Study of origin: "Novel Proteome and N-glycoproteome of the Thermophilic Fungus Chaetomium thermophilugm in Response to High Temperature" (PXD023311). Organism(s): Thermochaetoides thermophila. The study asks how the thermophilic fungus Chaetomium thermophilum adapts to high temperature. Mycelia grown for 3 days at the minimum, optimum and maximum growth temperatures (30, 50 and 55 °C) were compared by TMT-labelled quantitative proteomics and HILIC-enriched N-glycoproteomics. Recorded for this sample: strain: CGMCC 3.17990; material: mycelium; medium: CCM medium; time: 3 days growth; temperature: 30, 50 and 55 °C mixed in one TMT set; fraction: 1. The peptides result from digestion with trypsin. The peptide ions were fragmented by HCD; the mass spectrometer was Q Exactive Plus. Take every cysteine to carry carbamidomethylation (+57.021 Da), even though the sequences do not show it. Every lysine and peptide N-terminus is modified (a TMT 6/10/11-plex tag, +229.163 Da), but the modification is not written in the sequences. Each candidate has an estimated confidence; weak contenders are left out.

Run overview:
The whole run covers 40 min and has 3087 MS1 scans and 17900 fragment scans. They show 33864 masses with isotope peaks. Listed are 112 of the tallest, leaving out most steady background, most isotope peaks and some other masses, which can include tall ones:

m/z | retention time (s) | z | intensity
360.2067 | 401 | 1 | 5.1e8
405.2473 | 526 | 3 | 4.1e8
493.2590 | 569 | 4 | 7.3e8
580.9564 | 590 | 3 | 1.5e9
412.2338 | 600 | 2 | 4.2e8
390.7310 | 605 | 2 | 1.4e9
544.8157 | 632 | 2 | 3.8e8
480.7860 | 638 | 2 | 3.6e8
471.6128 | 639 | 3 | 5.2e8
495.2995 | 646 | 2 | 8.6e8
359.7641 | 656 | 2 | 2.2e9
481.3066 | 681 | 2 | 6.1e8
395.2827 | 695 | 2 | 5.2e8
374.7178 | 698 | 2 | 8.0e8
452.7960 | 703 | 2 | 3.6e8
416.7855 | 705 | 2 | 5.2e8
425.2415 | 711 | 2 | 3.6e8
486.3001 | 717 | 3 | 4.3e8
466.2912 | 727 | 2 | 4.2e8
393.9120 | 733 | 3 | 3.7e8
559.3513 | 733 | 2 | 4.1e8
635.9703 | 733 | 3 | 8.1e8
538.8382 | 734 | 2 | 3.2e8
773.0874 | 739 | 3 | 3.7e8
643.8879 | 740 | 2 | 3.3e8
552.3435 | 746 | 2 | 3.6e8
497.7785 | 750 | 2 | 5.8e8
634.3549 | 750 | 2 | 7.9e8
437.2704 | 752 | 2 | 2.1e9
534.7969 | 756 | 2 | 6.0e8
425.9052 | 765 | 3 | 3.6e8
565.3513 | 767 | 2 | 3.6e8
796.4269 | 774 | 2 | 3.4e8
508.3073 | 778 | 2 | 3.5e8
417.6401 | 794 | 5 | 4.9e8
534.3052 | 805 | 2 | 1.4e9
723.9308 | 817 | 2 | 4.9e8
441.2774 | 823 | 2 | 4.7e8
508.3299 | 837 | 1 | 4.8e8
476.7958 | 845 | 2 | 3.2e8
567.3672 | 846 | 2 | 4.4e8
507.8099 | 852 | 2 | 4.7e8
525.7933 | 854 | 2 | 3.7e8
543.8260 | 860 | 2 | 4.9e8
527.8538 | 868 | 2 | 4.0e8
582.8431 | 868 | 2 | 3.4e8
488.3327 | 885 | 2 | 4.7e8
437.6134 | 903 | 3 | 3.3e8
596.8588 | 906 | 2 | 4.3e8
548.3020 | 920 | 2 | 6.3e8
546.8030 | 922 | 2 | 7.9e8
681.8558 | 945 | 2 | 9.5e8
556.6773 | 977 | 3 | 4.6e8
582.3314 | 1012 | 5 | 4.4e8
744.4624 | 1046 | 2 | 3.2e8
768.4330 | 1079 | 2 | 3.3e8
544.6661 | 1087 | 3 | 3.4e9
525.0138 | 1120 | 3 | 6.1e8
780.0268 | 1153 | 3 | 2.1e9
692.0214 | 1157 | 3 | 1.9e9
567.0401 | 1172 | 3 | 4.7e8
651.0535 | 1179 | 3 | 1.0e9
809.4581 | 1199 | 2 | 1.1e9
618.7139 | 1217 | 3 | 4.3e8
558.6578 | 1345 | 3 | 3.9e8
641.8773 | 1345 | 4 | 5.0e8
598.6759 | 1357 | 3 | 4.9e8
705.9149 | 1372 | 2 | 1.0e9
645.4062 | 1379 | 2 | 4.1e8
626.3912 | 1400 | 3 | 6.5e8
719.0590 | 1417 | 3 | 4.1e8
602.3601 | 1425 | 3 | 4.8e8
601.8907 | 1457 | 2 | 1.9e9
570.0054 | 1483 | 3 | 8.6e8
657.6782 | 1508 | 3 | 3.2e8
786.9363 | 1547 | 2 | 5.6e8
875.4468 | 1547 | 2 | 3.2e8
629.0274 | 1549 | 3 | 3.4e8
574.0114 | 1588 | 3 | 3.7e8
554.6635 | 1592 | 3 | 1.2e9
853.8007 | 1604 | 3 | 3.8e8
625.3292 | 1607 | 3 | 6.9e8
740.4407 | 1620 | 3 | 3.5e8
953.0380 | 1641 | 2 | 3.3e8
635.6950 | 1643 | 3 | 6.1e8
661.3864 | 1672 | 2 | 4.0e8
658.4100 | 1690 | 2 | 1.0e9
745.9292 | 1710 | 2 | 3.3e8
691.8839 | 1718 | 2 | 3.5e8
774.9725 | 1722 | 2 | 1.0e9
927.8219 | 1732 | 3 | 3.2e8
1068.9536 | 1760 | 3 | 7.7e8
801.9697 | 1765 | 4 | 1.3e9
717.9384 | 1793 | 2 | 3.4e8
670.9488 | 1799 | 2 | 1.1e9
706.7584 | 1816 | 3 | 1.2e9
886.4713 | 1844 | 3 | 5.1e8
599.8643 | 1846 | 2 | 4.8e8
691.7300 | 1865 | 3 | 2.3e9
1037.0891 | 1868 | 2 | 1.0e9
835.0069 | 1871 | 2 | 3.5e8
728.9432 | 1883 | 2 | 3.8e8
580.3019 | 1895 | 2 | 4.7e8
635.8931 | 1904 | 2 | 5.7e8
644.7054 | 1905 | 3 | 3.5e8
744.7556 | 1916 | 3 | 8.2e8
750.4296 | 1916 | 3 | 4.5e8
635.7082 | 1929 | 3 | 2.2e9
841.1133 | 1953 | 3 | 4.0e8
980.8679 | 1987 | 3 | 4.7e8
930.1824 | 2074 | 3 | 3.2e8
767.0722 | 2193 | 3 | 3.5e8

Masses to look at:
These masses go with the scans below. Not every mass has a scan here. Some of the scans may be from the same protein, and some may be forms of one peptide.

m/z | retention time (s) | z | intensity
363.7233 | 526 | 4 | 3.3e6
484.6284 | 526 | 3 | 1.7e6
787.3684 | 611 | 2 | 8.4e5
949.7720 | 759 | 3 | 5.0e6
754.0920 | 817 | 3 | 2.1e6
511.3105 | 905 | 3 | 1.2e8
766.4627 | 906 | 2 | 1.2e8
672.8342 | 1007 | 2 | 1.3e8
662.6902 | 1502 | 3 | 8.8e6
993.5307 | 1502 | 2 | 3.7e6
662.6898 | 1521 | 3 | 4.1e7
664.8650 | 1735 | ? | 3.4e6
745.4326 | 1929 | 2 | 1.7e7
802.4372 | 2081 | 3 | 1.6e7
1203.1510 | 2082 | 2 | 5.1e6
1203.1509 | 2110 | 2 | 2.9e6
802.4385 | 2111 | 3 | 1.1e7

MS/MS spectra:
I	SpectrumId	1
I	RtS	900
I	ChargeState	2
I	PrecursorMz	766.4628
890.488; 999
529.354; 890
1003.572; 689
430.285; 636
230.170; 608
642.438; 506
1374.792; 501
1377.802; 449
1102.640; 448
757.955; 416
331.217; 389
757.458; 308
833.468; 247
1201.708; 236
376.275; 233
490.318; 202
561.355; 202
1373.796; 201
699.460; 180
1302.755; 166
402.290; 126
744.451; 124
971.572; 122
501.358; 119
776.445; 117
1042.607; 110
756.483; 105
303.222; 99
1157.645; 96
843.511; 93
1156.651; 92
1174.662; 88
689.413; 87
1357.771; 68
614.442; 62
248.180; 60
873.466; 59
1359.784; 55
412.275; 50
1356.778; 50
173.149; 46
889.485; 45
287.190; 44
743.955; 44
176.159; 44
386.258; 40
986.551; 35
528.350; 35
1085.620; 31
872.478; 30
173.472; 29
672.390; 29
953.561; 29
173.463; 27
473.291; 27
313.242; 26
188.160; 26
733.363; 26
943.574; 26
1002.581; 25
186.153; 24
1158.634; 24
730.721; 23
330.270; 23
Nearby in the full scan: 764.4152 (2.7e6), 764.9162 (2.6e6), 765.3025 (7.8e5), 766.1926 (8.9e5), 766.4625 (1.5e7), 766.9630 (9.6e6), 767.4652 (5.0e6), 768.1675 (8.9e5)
What each peak is:
376.28 y1+
490.32 y2+
561.36 y3+
689.41 y4+
776.45 y5+
833.47 y6+
890.49 y7+
1003.57 y8+
1102.64 y9+
1201.71 y10+
331.22 b1+
430.29 b2+
529.35 b3+
642.44 b4+
699.46 b5+
756.48 b6+
843.51 b7+
971.57 b8+
1042.61 b9+
1156.65 b10+
473.29 y2-NH3+
672.39 y4-NH3+
872.48 y7-H2O+
873.47 y7-NH3+
986.55 y8-NH3+
1085.62 y9-NH3+
412.28 b2-H2O+
953.56 b8-H2O+
303.22 a1+
402.29 a2+
501.36 a3+
614.44 a4+
943.57 a8+
757.46 p-H2O++
757.96 p-NH3++
230.17 cleaved tag
1157.65 b10+ isotope
Best hit: TVVIGGSQANK
Confidence in the match: very strong
Other possibilities: none found

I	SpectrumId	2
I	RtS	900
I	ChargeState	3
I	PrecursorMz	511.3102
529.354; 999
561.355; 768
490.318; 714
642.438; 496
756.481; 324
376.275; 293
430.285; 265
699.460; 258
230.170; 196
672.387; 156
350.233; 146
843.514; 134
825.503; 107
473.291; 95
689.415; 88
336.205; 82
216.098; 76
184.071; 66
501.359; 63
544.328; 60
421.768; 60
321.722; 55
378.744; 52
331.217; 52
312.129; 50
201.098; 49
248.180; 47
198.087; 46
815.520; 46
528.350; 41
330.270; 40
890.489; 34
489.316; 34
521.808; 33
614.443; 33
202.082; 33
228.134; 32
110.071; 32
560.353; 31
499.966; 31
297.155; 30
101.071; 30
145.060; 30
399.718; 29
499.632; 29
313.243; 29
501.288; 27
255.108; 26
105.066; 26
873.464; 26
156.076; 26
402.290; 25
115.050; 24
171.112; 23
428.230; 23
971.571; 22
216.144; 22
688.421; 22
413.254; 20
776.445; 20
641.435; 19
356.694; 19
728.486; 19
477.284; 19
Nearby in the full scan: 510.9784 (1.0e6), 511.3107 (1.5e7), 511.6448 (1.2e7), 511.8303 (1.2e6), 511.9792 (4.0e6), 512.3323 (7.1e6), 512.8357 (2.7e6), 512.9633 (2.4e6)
Same neutral mass as scan 1, at another charge and at about the same time. Recurring here: scan 1's b7+, b8+, y1+, y2+, y3+, y4+, y5+ and y7+.
What each peak is:
376.28 y1+
490.32 y2+
561.36 y3+
689.42 y4+
776.45 y5+
890.49 y7+
331.22 b1+
430.29 b2+
529.35 b3+
642.44 b4+
699.46 b5+
756.48 b6+
843.51 b7+
971.57 b8+
473.29 y2-NH3+
544.33 y3-NH3+
672.39 y4-NH3+
873.46 y7-NH3+
825.50 b7-H2O+
402.29 a2+
501.36 a3+
614.44 a4+
728.49 a6+
815.52 a7+
115.05 int GG
145.06 int GS
171.11 int IG
184.07 int GGS-H2O
198.09 int SQ-H2O
202.08 int GGS
216.10 int SQ
228.13 int IGG
101.07 immonium Q
230.17 cleaved tag
Best hit: TVVIGGSQANK
Confidence in the match: very strong
Other possibilities: none found

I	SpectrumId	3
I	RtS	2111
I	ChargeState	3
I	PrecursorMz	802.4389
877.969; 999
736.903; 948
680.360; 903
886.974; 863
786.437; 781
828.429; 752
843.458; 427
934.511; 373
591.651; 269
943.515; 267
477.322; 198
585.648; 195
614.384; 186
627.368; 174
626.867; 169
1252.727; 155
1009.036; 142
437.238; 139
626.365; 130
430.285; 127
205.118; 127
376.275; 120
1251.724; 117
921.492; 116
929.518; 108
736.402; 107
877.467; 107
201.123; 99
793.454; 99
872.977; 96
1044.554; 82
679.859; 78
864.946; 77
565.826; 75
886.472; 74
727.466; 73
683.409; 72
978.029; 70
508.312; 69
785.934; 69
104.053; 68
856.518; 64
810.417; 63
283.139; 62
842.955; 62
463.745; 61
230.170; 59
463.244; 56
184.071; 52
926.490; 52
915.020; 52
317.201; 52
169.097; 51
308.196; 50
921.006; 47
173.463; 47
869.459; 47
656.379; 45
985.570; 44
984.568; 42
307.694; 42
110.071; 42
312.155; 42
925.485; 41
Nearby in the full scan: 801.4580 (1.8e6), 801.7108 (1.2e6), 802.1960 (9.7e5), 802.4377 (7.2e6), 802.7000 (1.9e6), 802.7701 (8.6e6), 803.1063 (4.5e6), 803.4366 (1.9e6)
What each peak is:
205.12 y2+
508.31 b5++
565.83 b6++
680.36 b8++
736.90 b9++
786.44 b10++
843.46 b11++
886.97 b12++
943.52 b13++
1009.04 b14++
1044.55 b15++
877.97 b12-H2O++
934.51 b13-H2O++
201.12 int SI
104.05 immonium M
230.17 cleaved tag
Best hit: ALKEN[Deamidated]DNDIVNSIMALSV
Confidence in the match: strong
Other possibilities: none found

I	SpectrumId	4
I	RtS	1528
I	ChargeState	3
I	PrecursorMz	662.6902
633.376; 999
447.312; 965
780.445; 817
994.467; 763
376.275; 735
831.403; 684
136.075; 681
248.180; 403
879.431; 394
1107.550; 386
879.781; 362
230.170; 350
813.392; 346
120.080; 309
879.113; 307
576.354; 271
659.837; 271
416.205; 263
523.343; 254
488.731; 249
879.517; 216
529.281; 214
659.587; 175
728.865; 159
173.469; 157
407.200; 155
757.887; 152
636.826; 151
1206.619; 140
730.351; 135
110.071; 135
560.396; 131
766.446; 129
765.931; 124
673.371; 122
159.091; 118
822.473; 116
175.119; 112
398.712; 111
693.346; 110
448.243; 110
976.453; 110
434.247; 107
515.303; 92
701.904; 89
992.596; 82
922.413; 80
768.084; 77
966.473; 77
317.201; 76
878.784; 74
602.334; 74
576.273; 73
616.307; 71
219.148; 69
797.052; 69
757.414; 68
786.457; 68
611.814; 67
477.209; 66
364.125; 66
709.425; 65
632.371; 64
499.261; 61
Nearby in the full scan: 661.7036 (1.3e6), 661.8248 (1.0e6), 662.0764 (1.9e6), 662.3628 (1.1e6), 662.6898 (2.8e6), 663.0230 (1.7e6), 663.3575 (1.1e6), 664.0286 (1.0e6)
What each peak is:
376.28 y1+
447.31 y2+
576.35 y3+
633.38 y4+
780.45 y5+
879.52 y6+
992.60 y7+
317.20 b1+
529.28 b3+
616.31 b4+
730.35 b5+
831.40 b6+
994.47 b7+
1107.55 b8+
1206.62 b9+
813.39 b6-H2O+
976.45 b7-H2O+
966.47 a7+
120.08 immonium F
136.08 immonium Y
230.17 cleaved tag
Best hit: SPN[Deamidated]SNTYIVFGEAK
Confidence in the match: very strong
Other possibilities: none found

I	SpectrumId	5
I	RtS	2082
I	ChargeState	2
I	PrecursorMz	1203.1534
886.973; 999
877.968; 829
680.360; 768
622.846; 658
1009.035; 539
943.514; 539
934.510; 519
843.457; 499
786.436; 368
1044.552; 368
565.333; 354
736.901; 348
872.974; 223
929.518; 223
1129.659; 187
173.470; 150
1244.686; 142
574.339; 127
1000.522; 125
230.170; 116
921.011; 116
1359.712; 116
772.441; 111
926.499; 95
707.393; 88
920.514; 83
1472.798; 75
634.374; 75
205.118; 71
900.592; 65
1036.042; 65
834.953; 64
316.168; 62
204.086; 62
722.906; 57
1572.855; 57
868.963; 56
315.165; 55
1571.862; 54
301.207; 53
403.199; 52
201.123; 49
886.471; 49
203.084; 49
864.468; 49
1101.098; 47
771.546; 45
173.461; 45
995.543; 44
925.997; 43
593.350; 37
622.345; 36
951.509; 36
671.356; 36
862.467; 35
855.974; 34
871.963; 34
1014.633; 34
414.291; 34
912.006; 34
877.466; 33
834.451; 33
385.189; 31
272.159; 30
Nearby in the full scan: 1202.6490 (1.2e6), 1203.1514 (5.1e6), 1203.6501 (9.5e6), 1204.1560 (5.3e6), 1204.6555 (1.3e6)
Same neutral mass as scan 3, in a different charge state and at about the same time. A modification may sit on another residue here, which would move the fragments between the two sites. The peaks in common include that scan's b9++, b10++, b11++, b12++, b13++, b14++, b15++ and y2+.
What each peak is:
205.12 y2+
301.21 b1+
414.29 b2+
771.55 b3+
900.59 b4+
1014.63 b5+
1129.66 b6+
1244.69 b7+
1359.71 b8+
1472.80 b9+
736.90 b9++
1571.86 b10+
786.44 b10++
843.46 b11++
886.97 b12++
943.51 b13++
1009.04 b14++
1044.55 b15++
1101.10 b16++
877.97 b12-H2O++
934.51 b13-H2O++
1000.52 b14-NH3++
1036.04 b15-NH3++
201.12 int SI
203.08 int MA
272.16 int ALS
315.17 int NSI
316.17 int IMA
403.20 int SIMA
230.17 cleaved tag
1572.86 b10+ isotope
Best hit: ALKENDN[Deamidated]DIVNSIMALSV
Confidence in the match: very strong
Other possibilities: none found

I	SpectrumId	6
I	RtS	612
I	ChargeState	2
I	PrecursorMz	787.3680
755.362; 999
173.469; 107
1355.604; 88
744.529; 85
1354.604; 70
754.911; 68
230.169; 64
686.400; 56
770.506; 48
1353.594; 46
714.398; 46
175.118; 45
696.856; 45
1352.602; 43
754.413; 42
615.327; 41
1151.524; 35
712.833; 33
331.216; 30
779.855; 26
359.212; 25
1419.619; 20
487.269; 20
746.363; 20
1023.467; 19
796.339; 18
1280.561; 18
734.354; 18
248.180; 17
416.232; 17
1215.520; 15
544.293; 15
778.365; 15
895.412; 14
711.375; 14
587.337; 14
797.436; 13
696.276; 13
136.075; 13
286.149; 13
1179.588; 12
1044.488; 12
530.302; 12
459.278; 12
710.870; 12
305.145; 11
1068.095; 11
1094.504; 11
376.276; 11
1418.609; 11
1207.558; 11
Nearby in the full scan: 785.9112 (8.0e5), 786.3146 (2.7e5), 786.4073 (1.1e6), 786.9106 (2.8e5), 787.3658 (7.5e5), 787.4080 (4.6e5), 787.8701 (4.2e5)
What each peak is:
175.12 y1+
1215.52 y11+
359.21 b1+
416.23 b2+
487.27 b3+
544.29 b4+
615.33 b5+
714.40 b6+
286.15 y2-NH3+
696.28 y5-NH3+
796.34 y6-CH4SO+
895.41 y7-CH4SO+
1023.47 y9-CH4SO+
1094.50 y10-CH4SO+
1151.52 y11-CH4SO+
797.44 b7-CH4SO+
1044.49 b9-CH4SO+
1207.56 b10-CH4SO+
331.22 a1+
459.28 a3+
587.34 a5+
686.40 a6+
755.36 p-CH4SO++
778.37 p-H2O++
136.08 immonium Y
230.17 cleaved tag
Best hit: EGAGAVM[Oxidation]CSYQR
Confidence in the match: strong
Other possibilities: none found

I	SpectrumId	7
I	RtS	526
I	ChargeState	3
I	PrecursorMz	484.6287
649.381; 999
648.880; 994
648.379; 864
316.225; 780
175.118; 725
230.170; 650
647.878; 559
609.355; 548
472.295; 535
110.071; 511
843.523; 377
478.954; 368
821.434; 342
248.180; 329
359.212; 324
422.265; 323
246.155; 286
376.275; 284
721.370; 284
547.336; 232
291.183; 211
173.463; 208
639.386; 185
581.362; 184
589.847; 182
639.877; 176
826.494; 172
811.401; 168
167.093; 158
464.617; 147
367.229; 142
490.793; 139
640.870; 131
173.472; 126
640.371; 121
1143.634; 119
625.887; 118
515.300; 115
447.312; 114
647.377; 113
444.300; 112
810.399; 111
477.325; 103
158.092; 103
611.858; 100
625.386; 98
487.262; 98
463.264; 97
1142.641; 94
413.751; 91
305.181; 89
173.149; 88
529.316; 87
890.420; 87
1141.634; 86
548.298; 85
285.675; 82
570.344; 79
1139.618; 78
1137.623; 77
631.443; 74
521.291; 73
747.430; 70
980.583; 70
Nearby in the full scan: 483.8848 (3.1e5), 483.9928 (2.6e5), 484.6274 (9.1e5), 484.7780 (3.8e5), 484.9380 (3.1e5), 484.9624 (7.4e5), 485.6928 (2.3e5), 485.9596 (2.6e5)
What each peak is:
175.12 y1+
631.44 y3+
316.23 y3++
843.52 y5+
422.27 y5++
980.58 y6+
490.79 y6++
547.34 y7++
359.21 b1+
472.30 b2+
609.36 b3+
305.18 b3++
821.43 b5+
589.85 b6++
639.39 b7++
158.09 y1-NH3+
826.49 y5-NH3+
413.75 y5-NH3++
444.30 a2+
581.36 a3+
478.95 p-NH3+++
570.34 int PDK
110.07 immonium H
230.17 cleaved tag
Best hit: ELHPDKVR
Confidence in the match: very strong
Other possibilities: none found

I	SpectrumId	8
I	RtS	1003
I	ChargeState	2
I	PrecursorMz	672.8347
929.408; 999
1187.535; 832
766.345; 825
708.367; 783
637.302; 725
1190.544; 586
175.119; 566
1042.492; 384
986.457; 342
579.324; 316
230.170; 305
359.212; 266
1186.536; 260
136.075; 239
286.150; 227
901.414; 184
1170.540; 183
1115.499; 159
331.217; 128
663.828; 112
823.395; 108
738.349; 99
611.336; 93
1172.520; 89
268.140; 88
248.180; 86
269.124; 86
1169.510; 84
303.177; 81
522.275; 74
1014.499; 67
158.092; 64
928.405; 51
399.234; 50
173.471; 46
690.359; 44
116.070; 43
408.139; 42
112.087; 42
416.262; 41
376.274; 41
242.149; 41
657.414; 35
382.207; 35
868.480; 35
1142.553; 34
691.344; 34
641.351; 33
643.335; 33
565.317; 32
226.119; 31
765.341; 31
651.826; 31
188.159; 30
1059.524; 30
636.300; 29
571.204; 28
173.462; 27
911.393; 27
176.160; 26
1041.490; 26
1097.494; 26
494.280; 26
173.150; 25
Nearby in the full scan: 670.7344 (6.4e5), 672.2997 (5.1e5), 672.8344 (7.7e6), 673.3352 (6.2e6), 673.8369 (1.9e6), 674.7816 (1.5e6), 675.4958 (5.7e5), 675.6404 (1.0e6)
What each peak is:
175.12 y1+
303.18 y2+
416.26 y3+
579.32 y4+
708.37 y5+
823.40 y6+
986.46 y7+
359.21 b1+
522.28 b2+
637.30 b3+
766.35 b4+
929.41 b5+
1042.49 b6+
1170.54 b7+
158.09 y1-NH3+
286.15 y2-NH3+
399.23 y3-NH3+
690.36 y5-H2O+
691.34 y5-NH3+
911.39 b5-H2O+
331.22 a1+
494.28 a2+
738.35 a4+
901.41 a5+
1014.50 a6+
1142.55 a7+
663.83 p-H2O++
242.15 int IQ
408.14 int YDE
571.20 int YDEY
112.09 immonium R-NH3
136.08 immonium Y
230.17 cleaved tag
Best hit: EYDEYIQR
Confidence in the match: very strong
Other possibilities: none found

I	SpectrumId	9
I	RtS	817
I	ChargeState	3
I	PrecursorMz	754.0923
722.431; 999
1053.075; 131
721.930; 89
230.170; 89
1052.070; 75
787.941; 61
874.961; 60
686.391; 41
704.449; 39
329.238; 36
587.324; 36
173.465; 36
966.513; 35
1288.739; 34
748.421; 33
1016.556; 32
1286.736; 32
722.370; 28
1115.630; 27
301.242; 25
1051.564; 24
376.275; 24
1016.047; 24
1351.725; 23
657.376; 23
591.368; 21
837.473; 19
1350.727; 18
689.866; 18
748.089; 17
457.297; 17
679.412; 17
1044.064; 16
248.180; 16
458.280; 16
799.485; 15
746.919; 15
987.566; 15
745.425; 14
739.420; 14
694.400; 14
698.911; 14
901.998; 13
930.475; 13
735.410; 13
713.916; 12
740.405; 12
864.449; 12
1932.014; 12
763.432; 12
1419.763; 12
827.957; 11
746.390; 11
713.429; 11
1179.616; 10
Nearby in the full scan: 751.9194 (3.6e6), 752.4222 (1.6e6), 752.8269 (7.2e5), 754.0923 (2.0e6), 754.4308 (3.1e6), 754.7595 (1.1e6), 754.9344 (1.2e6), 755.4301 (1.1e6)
What each peak is:
376.28 y1+
735.41 y4+
864.45 y5+
739.42 y8++
787.94 y9++
837.47 y10++
902.00 y11++
1932.01 y12+
966.51 y12++
329.24 b1+
458.28 b2+
587.32 b3+
686.39 b4+
698.91 b8++
763.43 b9++
827.96 b10++
301.24 a1+
748.09 p-H2O+++
748.42 p-NH3+++
230.17 cleaved tag
Best hit: VEEVPQQKEEETK
Confidence in the match: very strong
Other possibilities: none found

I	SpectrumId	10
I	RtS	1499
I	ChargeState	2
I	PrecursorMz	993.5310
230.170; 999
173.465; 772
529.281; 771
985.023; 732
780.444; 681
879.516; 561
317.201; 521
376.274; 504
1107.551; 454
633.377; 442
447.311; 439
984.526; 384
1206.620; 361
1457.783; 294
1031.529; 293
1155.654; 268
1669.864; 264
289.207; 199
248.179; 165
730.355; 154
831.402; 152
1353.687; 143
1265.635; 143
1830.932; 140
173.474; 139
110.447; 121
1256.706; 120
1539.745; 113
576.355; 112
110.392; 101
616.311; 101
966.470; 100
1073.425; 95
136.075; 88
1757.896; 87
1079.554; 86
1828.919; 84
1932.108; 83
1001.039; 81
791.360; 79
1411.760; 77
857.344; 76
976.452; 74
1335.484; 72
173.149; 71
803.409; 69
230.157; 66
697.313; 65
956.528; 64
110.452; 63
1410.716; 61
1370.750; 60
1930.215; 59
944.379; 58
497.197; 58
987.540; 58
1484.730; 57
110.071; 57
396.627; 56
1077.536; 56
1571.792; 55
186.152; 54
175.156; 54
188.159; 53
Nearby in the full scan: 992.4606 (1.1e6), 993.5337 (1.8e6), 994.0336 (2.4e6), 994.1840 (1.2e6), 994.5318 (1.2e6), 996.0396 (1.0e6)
Same neutral mass as scan 4, in a different charge state and at about the same time. Shared peaks include that scan's b8+, b9+, y1+, y2+, y3+, y4+, y5+ and y6+.
What each peak is:
376.27 y1+
447.31 y2+
576.36 y3+
633.38 y4+
780.44 y5+
879.52 y6+
1155.65 y8+
1256.71 y9+
1370.75 y10+
1457.78 y11+
1669.86 y13+
317.20 b1+
529.28 b3+
616.31 b4+
730.36 b5+
831.40 b6+
1107.55 b8+
1206.62 b9+
1353.69 b10+
1410.72 b11+
1539.75 b12+
976.45 b7-H2O+
289.21 a1+
803.41 a6+
1079.55 a8+
984.53 p-H2O++
985.02 p-NH3++
136.08 immonium Y
230.17 cleaved tag
Best hit: SPN[Deamidated]SNTYIVFGEAK
Confidence in the match: very strong
Other possibilities: none found

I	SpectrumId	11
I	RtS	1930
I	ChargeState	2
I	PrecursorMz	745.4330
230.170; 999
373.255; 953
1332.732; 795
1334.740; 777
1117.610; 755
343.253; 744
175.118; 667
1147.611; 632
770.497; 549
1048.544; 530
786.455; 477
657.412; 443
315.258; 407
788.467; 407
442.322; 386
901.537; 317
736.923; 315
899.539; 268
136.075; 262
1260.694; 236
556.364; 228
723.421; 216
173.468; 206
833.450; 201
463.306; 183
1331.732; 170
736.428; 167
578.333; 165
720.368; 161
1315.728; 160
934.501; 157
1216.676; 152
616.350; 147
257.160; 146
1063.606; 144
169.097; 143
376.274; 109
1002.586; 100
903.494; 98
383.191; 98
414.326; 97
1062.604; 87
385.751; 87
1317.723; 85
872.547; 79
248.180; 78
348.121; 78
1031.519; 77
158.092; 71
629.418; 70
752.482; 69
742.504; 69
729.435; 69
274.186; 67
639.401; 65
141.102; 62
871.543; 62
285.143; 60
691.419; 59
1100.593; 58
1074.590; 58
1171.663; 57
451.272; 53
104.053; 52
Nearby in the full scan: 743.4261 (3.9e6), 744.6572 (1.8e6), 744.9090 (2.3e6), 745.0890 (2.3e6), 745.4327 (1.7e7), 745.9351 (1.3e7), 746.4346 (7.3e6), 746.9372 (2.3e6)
What each peak is:
175.12 y1+
274.19 y2+
373.26 y3+
720.37 y6+
833.45 y7+
934.50 y8+
1048.54 y9+
1147.61 y10+
343.25 b1+
442.32 b2+
556.36 b3+
657.41 b4+
770.50 b5+
901.54 b6+
1002.59 b7+
1117.61 b8+
1216.68 b9+
158.09 y1-NH3+
257.16 y2-NH3+
1031.52 y9-NH3+
639.40 b4-H2O+
752.48 b5-H2O+
1100.59 b8-NH3+
315.26 a1+
414.33 a2+
629.42 a4+
742.50 a5+
736.43 p-H2O++
736.92 p-NH3++
348.12 int MTD
104.05 immonium M
230.17 cleaved tag
Best hit: LVNTIMTDVVR
Confidence in the match: very strong
Other possibilities: none found

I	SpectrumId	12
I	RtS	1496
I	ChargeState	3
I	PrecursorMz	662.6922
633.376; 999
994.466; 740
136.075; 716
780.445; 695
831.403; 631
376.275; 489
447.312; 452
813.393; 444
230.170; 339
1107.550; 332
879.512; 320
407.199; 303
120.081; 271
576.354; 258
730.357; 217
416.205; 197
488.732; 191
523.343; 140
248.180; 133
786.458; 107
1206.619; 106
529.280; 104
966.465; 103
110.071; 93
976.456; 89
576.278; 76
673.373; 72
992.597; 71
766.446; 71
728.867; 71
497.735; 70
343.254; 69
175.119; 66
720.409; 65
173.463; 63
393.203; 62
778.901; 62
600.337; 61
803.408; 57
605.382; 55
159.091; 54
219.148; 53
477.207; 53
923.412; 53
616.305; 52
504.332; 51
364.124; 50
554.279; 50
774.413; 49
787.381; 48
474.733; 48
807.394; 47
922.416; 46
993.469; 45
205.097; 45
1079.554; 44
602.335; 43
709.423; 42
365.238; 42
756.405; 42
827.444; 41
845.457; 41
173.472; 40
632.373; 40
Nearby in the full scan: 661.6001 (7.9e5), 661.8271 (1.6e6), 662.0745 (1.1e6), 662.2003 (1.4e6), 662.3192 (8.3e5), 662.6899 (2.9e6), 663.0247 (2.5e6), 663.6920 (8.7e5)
The same precursor as scan 4. Shared peaks include scan 4's b9+, y1+, y2+, y3+, y4+, y5+, y6+ and y7+.
What each peak is:
376.28 y1+
447.31 y2+
576.35 y3+
633.38 y4+
780.45 y5+
879.51 y6+
992.60 y7+
529.28 b3+
730.36 b5+
831.40 b6+
994.47 b7+
1107.55 b8+
1206.62 b9+
813.39 b6-H2O+
976.46 b7-H2O+
803.41 a6+
966.47 a7+
1079.55 a8+
205.10 int FG
120.08 immonium F
136.08 immonium Y
230.17 cleaved tag
Best hit: SPN[Deamidated]SNTYIVFGEAK
Confidence in the match: strong
Other possibilities: none found

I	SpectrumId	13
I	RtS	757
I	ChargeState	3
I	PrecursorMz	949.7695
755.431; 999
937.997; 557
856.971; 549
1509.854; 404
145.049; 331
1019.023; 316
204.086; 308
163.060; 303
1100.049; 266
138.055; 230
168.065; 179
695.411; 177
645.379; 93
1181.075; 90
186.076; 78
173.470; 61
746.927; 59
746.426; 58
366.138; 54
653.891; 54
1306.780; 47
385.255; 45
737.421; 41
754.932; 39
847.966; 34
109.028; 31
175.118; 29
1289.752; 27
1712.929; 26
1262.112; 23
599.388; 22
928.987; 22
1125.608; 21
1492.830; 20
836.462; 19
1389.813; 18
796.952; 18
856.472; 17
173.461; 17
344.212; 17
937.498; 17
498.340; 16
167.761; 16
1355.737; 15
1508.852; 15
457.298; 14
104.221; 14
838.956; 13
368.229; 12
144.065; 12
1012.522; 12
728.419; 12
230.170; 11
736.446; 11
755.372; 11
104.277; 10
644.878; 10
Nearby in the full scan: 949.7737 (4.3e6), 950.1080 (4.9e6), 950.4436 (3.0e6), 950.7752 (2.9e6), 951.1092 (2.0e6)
What each peak is:
175.12 y1+
385.26 y3+
498.34 y4+
599.39 y5+
736.45 y6+
344.21 b1+
457.30 b2+
368.23 y3-NH3+
138.06 oxonium HexNAc fragment
144.07 oxonium HexNAc fragment
168.07 oxonium HexNAc-2H2O
186.08 oxonium HexNAc-H2O
204.09 oxonium HexNAc
366.14 oxonium HexHexNAc
653.89 Y0++
755.43 Y1++
856.97 Y2++
938.00 Y3++
1019.02 Y4++
1100.05 Y5++
1306.78 Y0+
1509.85 Y1+
1712.93 Y2+
230.17 cleaved tag
Best hit: NLN[Glycan:HexNAc2Hex7]HTLPLR
Confidence in the match: strong
Other possibilities: none found

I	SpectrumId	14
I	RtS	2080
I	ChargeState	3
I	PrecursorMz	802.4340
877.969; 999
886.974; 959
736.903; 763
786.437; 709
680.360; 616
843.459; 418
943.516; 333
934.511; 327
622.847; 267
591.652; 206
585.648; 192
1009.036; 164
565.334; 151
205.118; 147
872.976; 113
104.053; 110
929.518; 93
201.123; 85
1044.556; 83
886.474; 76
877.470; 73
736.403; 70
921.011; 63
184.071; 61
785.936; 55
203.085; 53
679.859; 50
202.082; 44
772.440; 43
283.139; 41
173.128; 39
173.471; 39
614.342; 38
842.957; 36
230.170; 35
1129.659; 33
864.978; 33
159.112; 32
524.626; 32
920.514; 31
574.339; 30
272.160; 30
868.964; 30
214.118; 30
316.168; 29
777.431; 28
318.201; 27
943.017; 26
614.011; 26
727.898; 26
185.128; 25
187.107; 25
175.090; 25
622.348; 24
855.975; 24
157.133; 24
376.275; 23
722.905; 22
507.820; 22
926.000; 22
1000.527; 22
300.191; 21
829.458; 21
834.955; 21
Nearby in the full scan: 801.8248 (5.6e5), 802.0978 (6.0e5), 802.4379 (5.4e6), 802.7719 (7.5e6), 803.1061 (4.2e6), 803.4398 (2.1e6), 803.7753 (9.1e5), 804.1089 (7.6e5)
The same neutral mass as scan 5, in a different charge state and at about the same time. Recurring here: scan 5's b9++, b10++, b11++, b12++, b13++, b14++, b15++ and y2+.
What each peak is:
205.12 y2+
318.20 y3+
507.82 b5++
1129.66 b6+
565.33 b6++
622.85 b7++
680.36 b8++
736.90 b9++
786.44 b10++
843.46 b11++
886.97 b12++
943.52 b13++
1009.04 b14++
1044.56 b15++
187.11 y2-H2O+
300.19 y3-H2O+
727.90 b9-H2O++
777.43 b10-H2O++
877.97 b12-H2O++
934.51 b13-H2O++
1000.53 b14-NH3++
157.13 int AL-CO
173.13 int SI-CO
175.09 int MA-CO
184.07 int NS-H2O
185.13 int AL
201.12 int SI
202.08 int NS
203.09 int MA
214.12 int VN
272.16 int ALS
316.17 int IMA
104.05 immonium M
230.17 cleaved tag
Best hit: ALKENDN[Deamidated]DIVNSIMALSV
Confidence in the match: very strong
Other possibilities: none found

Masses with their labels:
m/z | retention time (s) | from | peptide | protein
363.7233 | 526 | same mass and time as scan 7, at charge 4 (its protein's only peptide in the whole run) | ELHPDKVR | J domain-containing protein (G0SD80) (rests on one peptide)
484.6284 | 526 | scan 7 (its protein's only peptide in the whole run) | ELHPDKVR | J domain-containing protein (G0SD80) (rests on one peptide)
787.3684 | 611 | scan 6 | EGAGAVM[Oxidation]CSYQR | Beta-glucosidase cel3A (G0S9P9)
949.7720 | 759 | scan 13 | NLN[Glycan:HexNAc2Hex7]HTLPLR | Beta-glucosidase cel3A (G0S9P9)
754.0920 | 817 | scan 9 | VEEVPQQKEEETK | Nascent polypeptide-associated complex subunit alpha (G0S1Q9)
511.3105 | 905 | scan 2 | TVVIGGSQANK | Copper transport protein (G0RZR0)
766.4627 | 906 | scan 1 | TVVIGGSQANK | Copper transport protein (G0RZR0)
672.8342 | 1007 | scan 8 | EYDEYIQR | Copper transport protein (G0RZR0)
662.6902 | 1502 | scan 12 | SPN[Deamidated]SNTYIVFGEAK | Nascent polypeptide-associated complex subunit alpha (G0S1Q9)
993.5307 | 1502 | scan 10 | SPN[Deamidated]SNTYIVFGEAK | Nascent polypeptide-associated complex subunit alpha (G0S1Q9)
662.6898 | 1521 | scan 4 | SPN[Deamidated]SNTYIVFGEAK | Nascent polypeptide-associated complex subunit alpha (G0S1Q9)
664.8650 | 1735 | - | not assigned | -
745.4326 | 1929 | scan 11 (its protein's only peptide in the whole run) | LVNTIMTDVVR | Exportin-T (G0SHK4) (rests on one peptide)
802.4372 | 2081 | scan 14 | ALKENDN[Deamidated]DIVNSIMALSV | Nascent polypeptide-associated complex subunit alpha (G0S1Q9)
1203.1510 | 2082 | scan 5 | ALKENDN[Deamidated]DIVNSIMALSV | Nascent polypeptide-associated complex subunit alpha (G0S1Q9)
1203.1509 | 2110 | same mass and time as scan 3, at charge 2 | ALKEN[Deamidated]DNDIVNSIMALSV | Nascent polypeptide-associated complex subunit alpha (G0S1Q9)
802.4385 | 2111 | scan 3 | ALKEN[Deamidated]DNDIVNSIMALSV | Nascent polypeptide-associated complex subunit alpha (G0S1Q9)

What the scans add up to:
- Scans 1, 2 and 8: 2 peptides of Copper transport protein (CTHT_0003850, G0RZR0, Chaetomium thermophilum). These scans cover residues 66-73 and 174-184 of its 201 residues.
- Scans 3, 4, 5, 9, 10, 12 and 14: 3 peptides of Nascent polypeptide-associated complex subunit alpha (CTHT_0014480, G0S1Q9, Chaetomium thermophilum). These scans cover residues 6-18, 97-110 and 185-202 of its 202 residues.
- Scans 6 and 13: 2 peptides of Beta-glucosidase cel3A (CTHT_0046670, G0S9P9, Chaetomium thermophilum). These scans cover residues 286-297 and 428-436 of its 827 residues.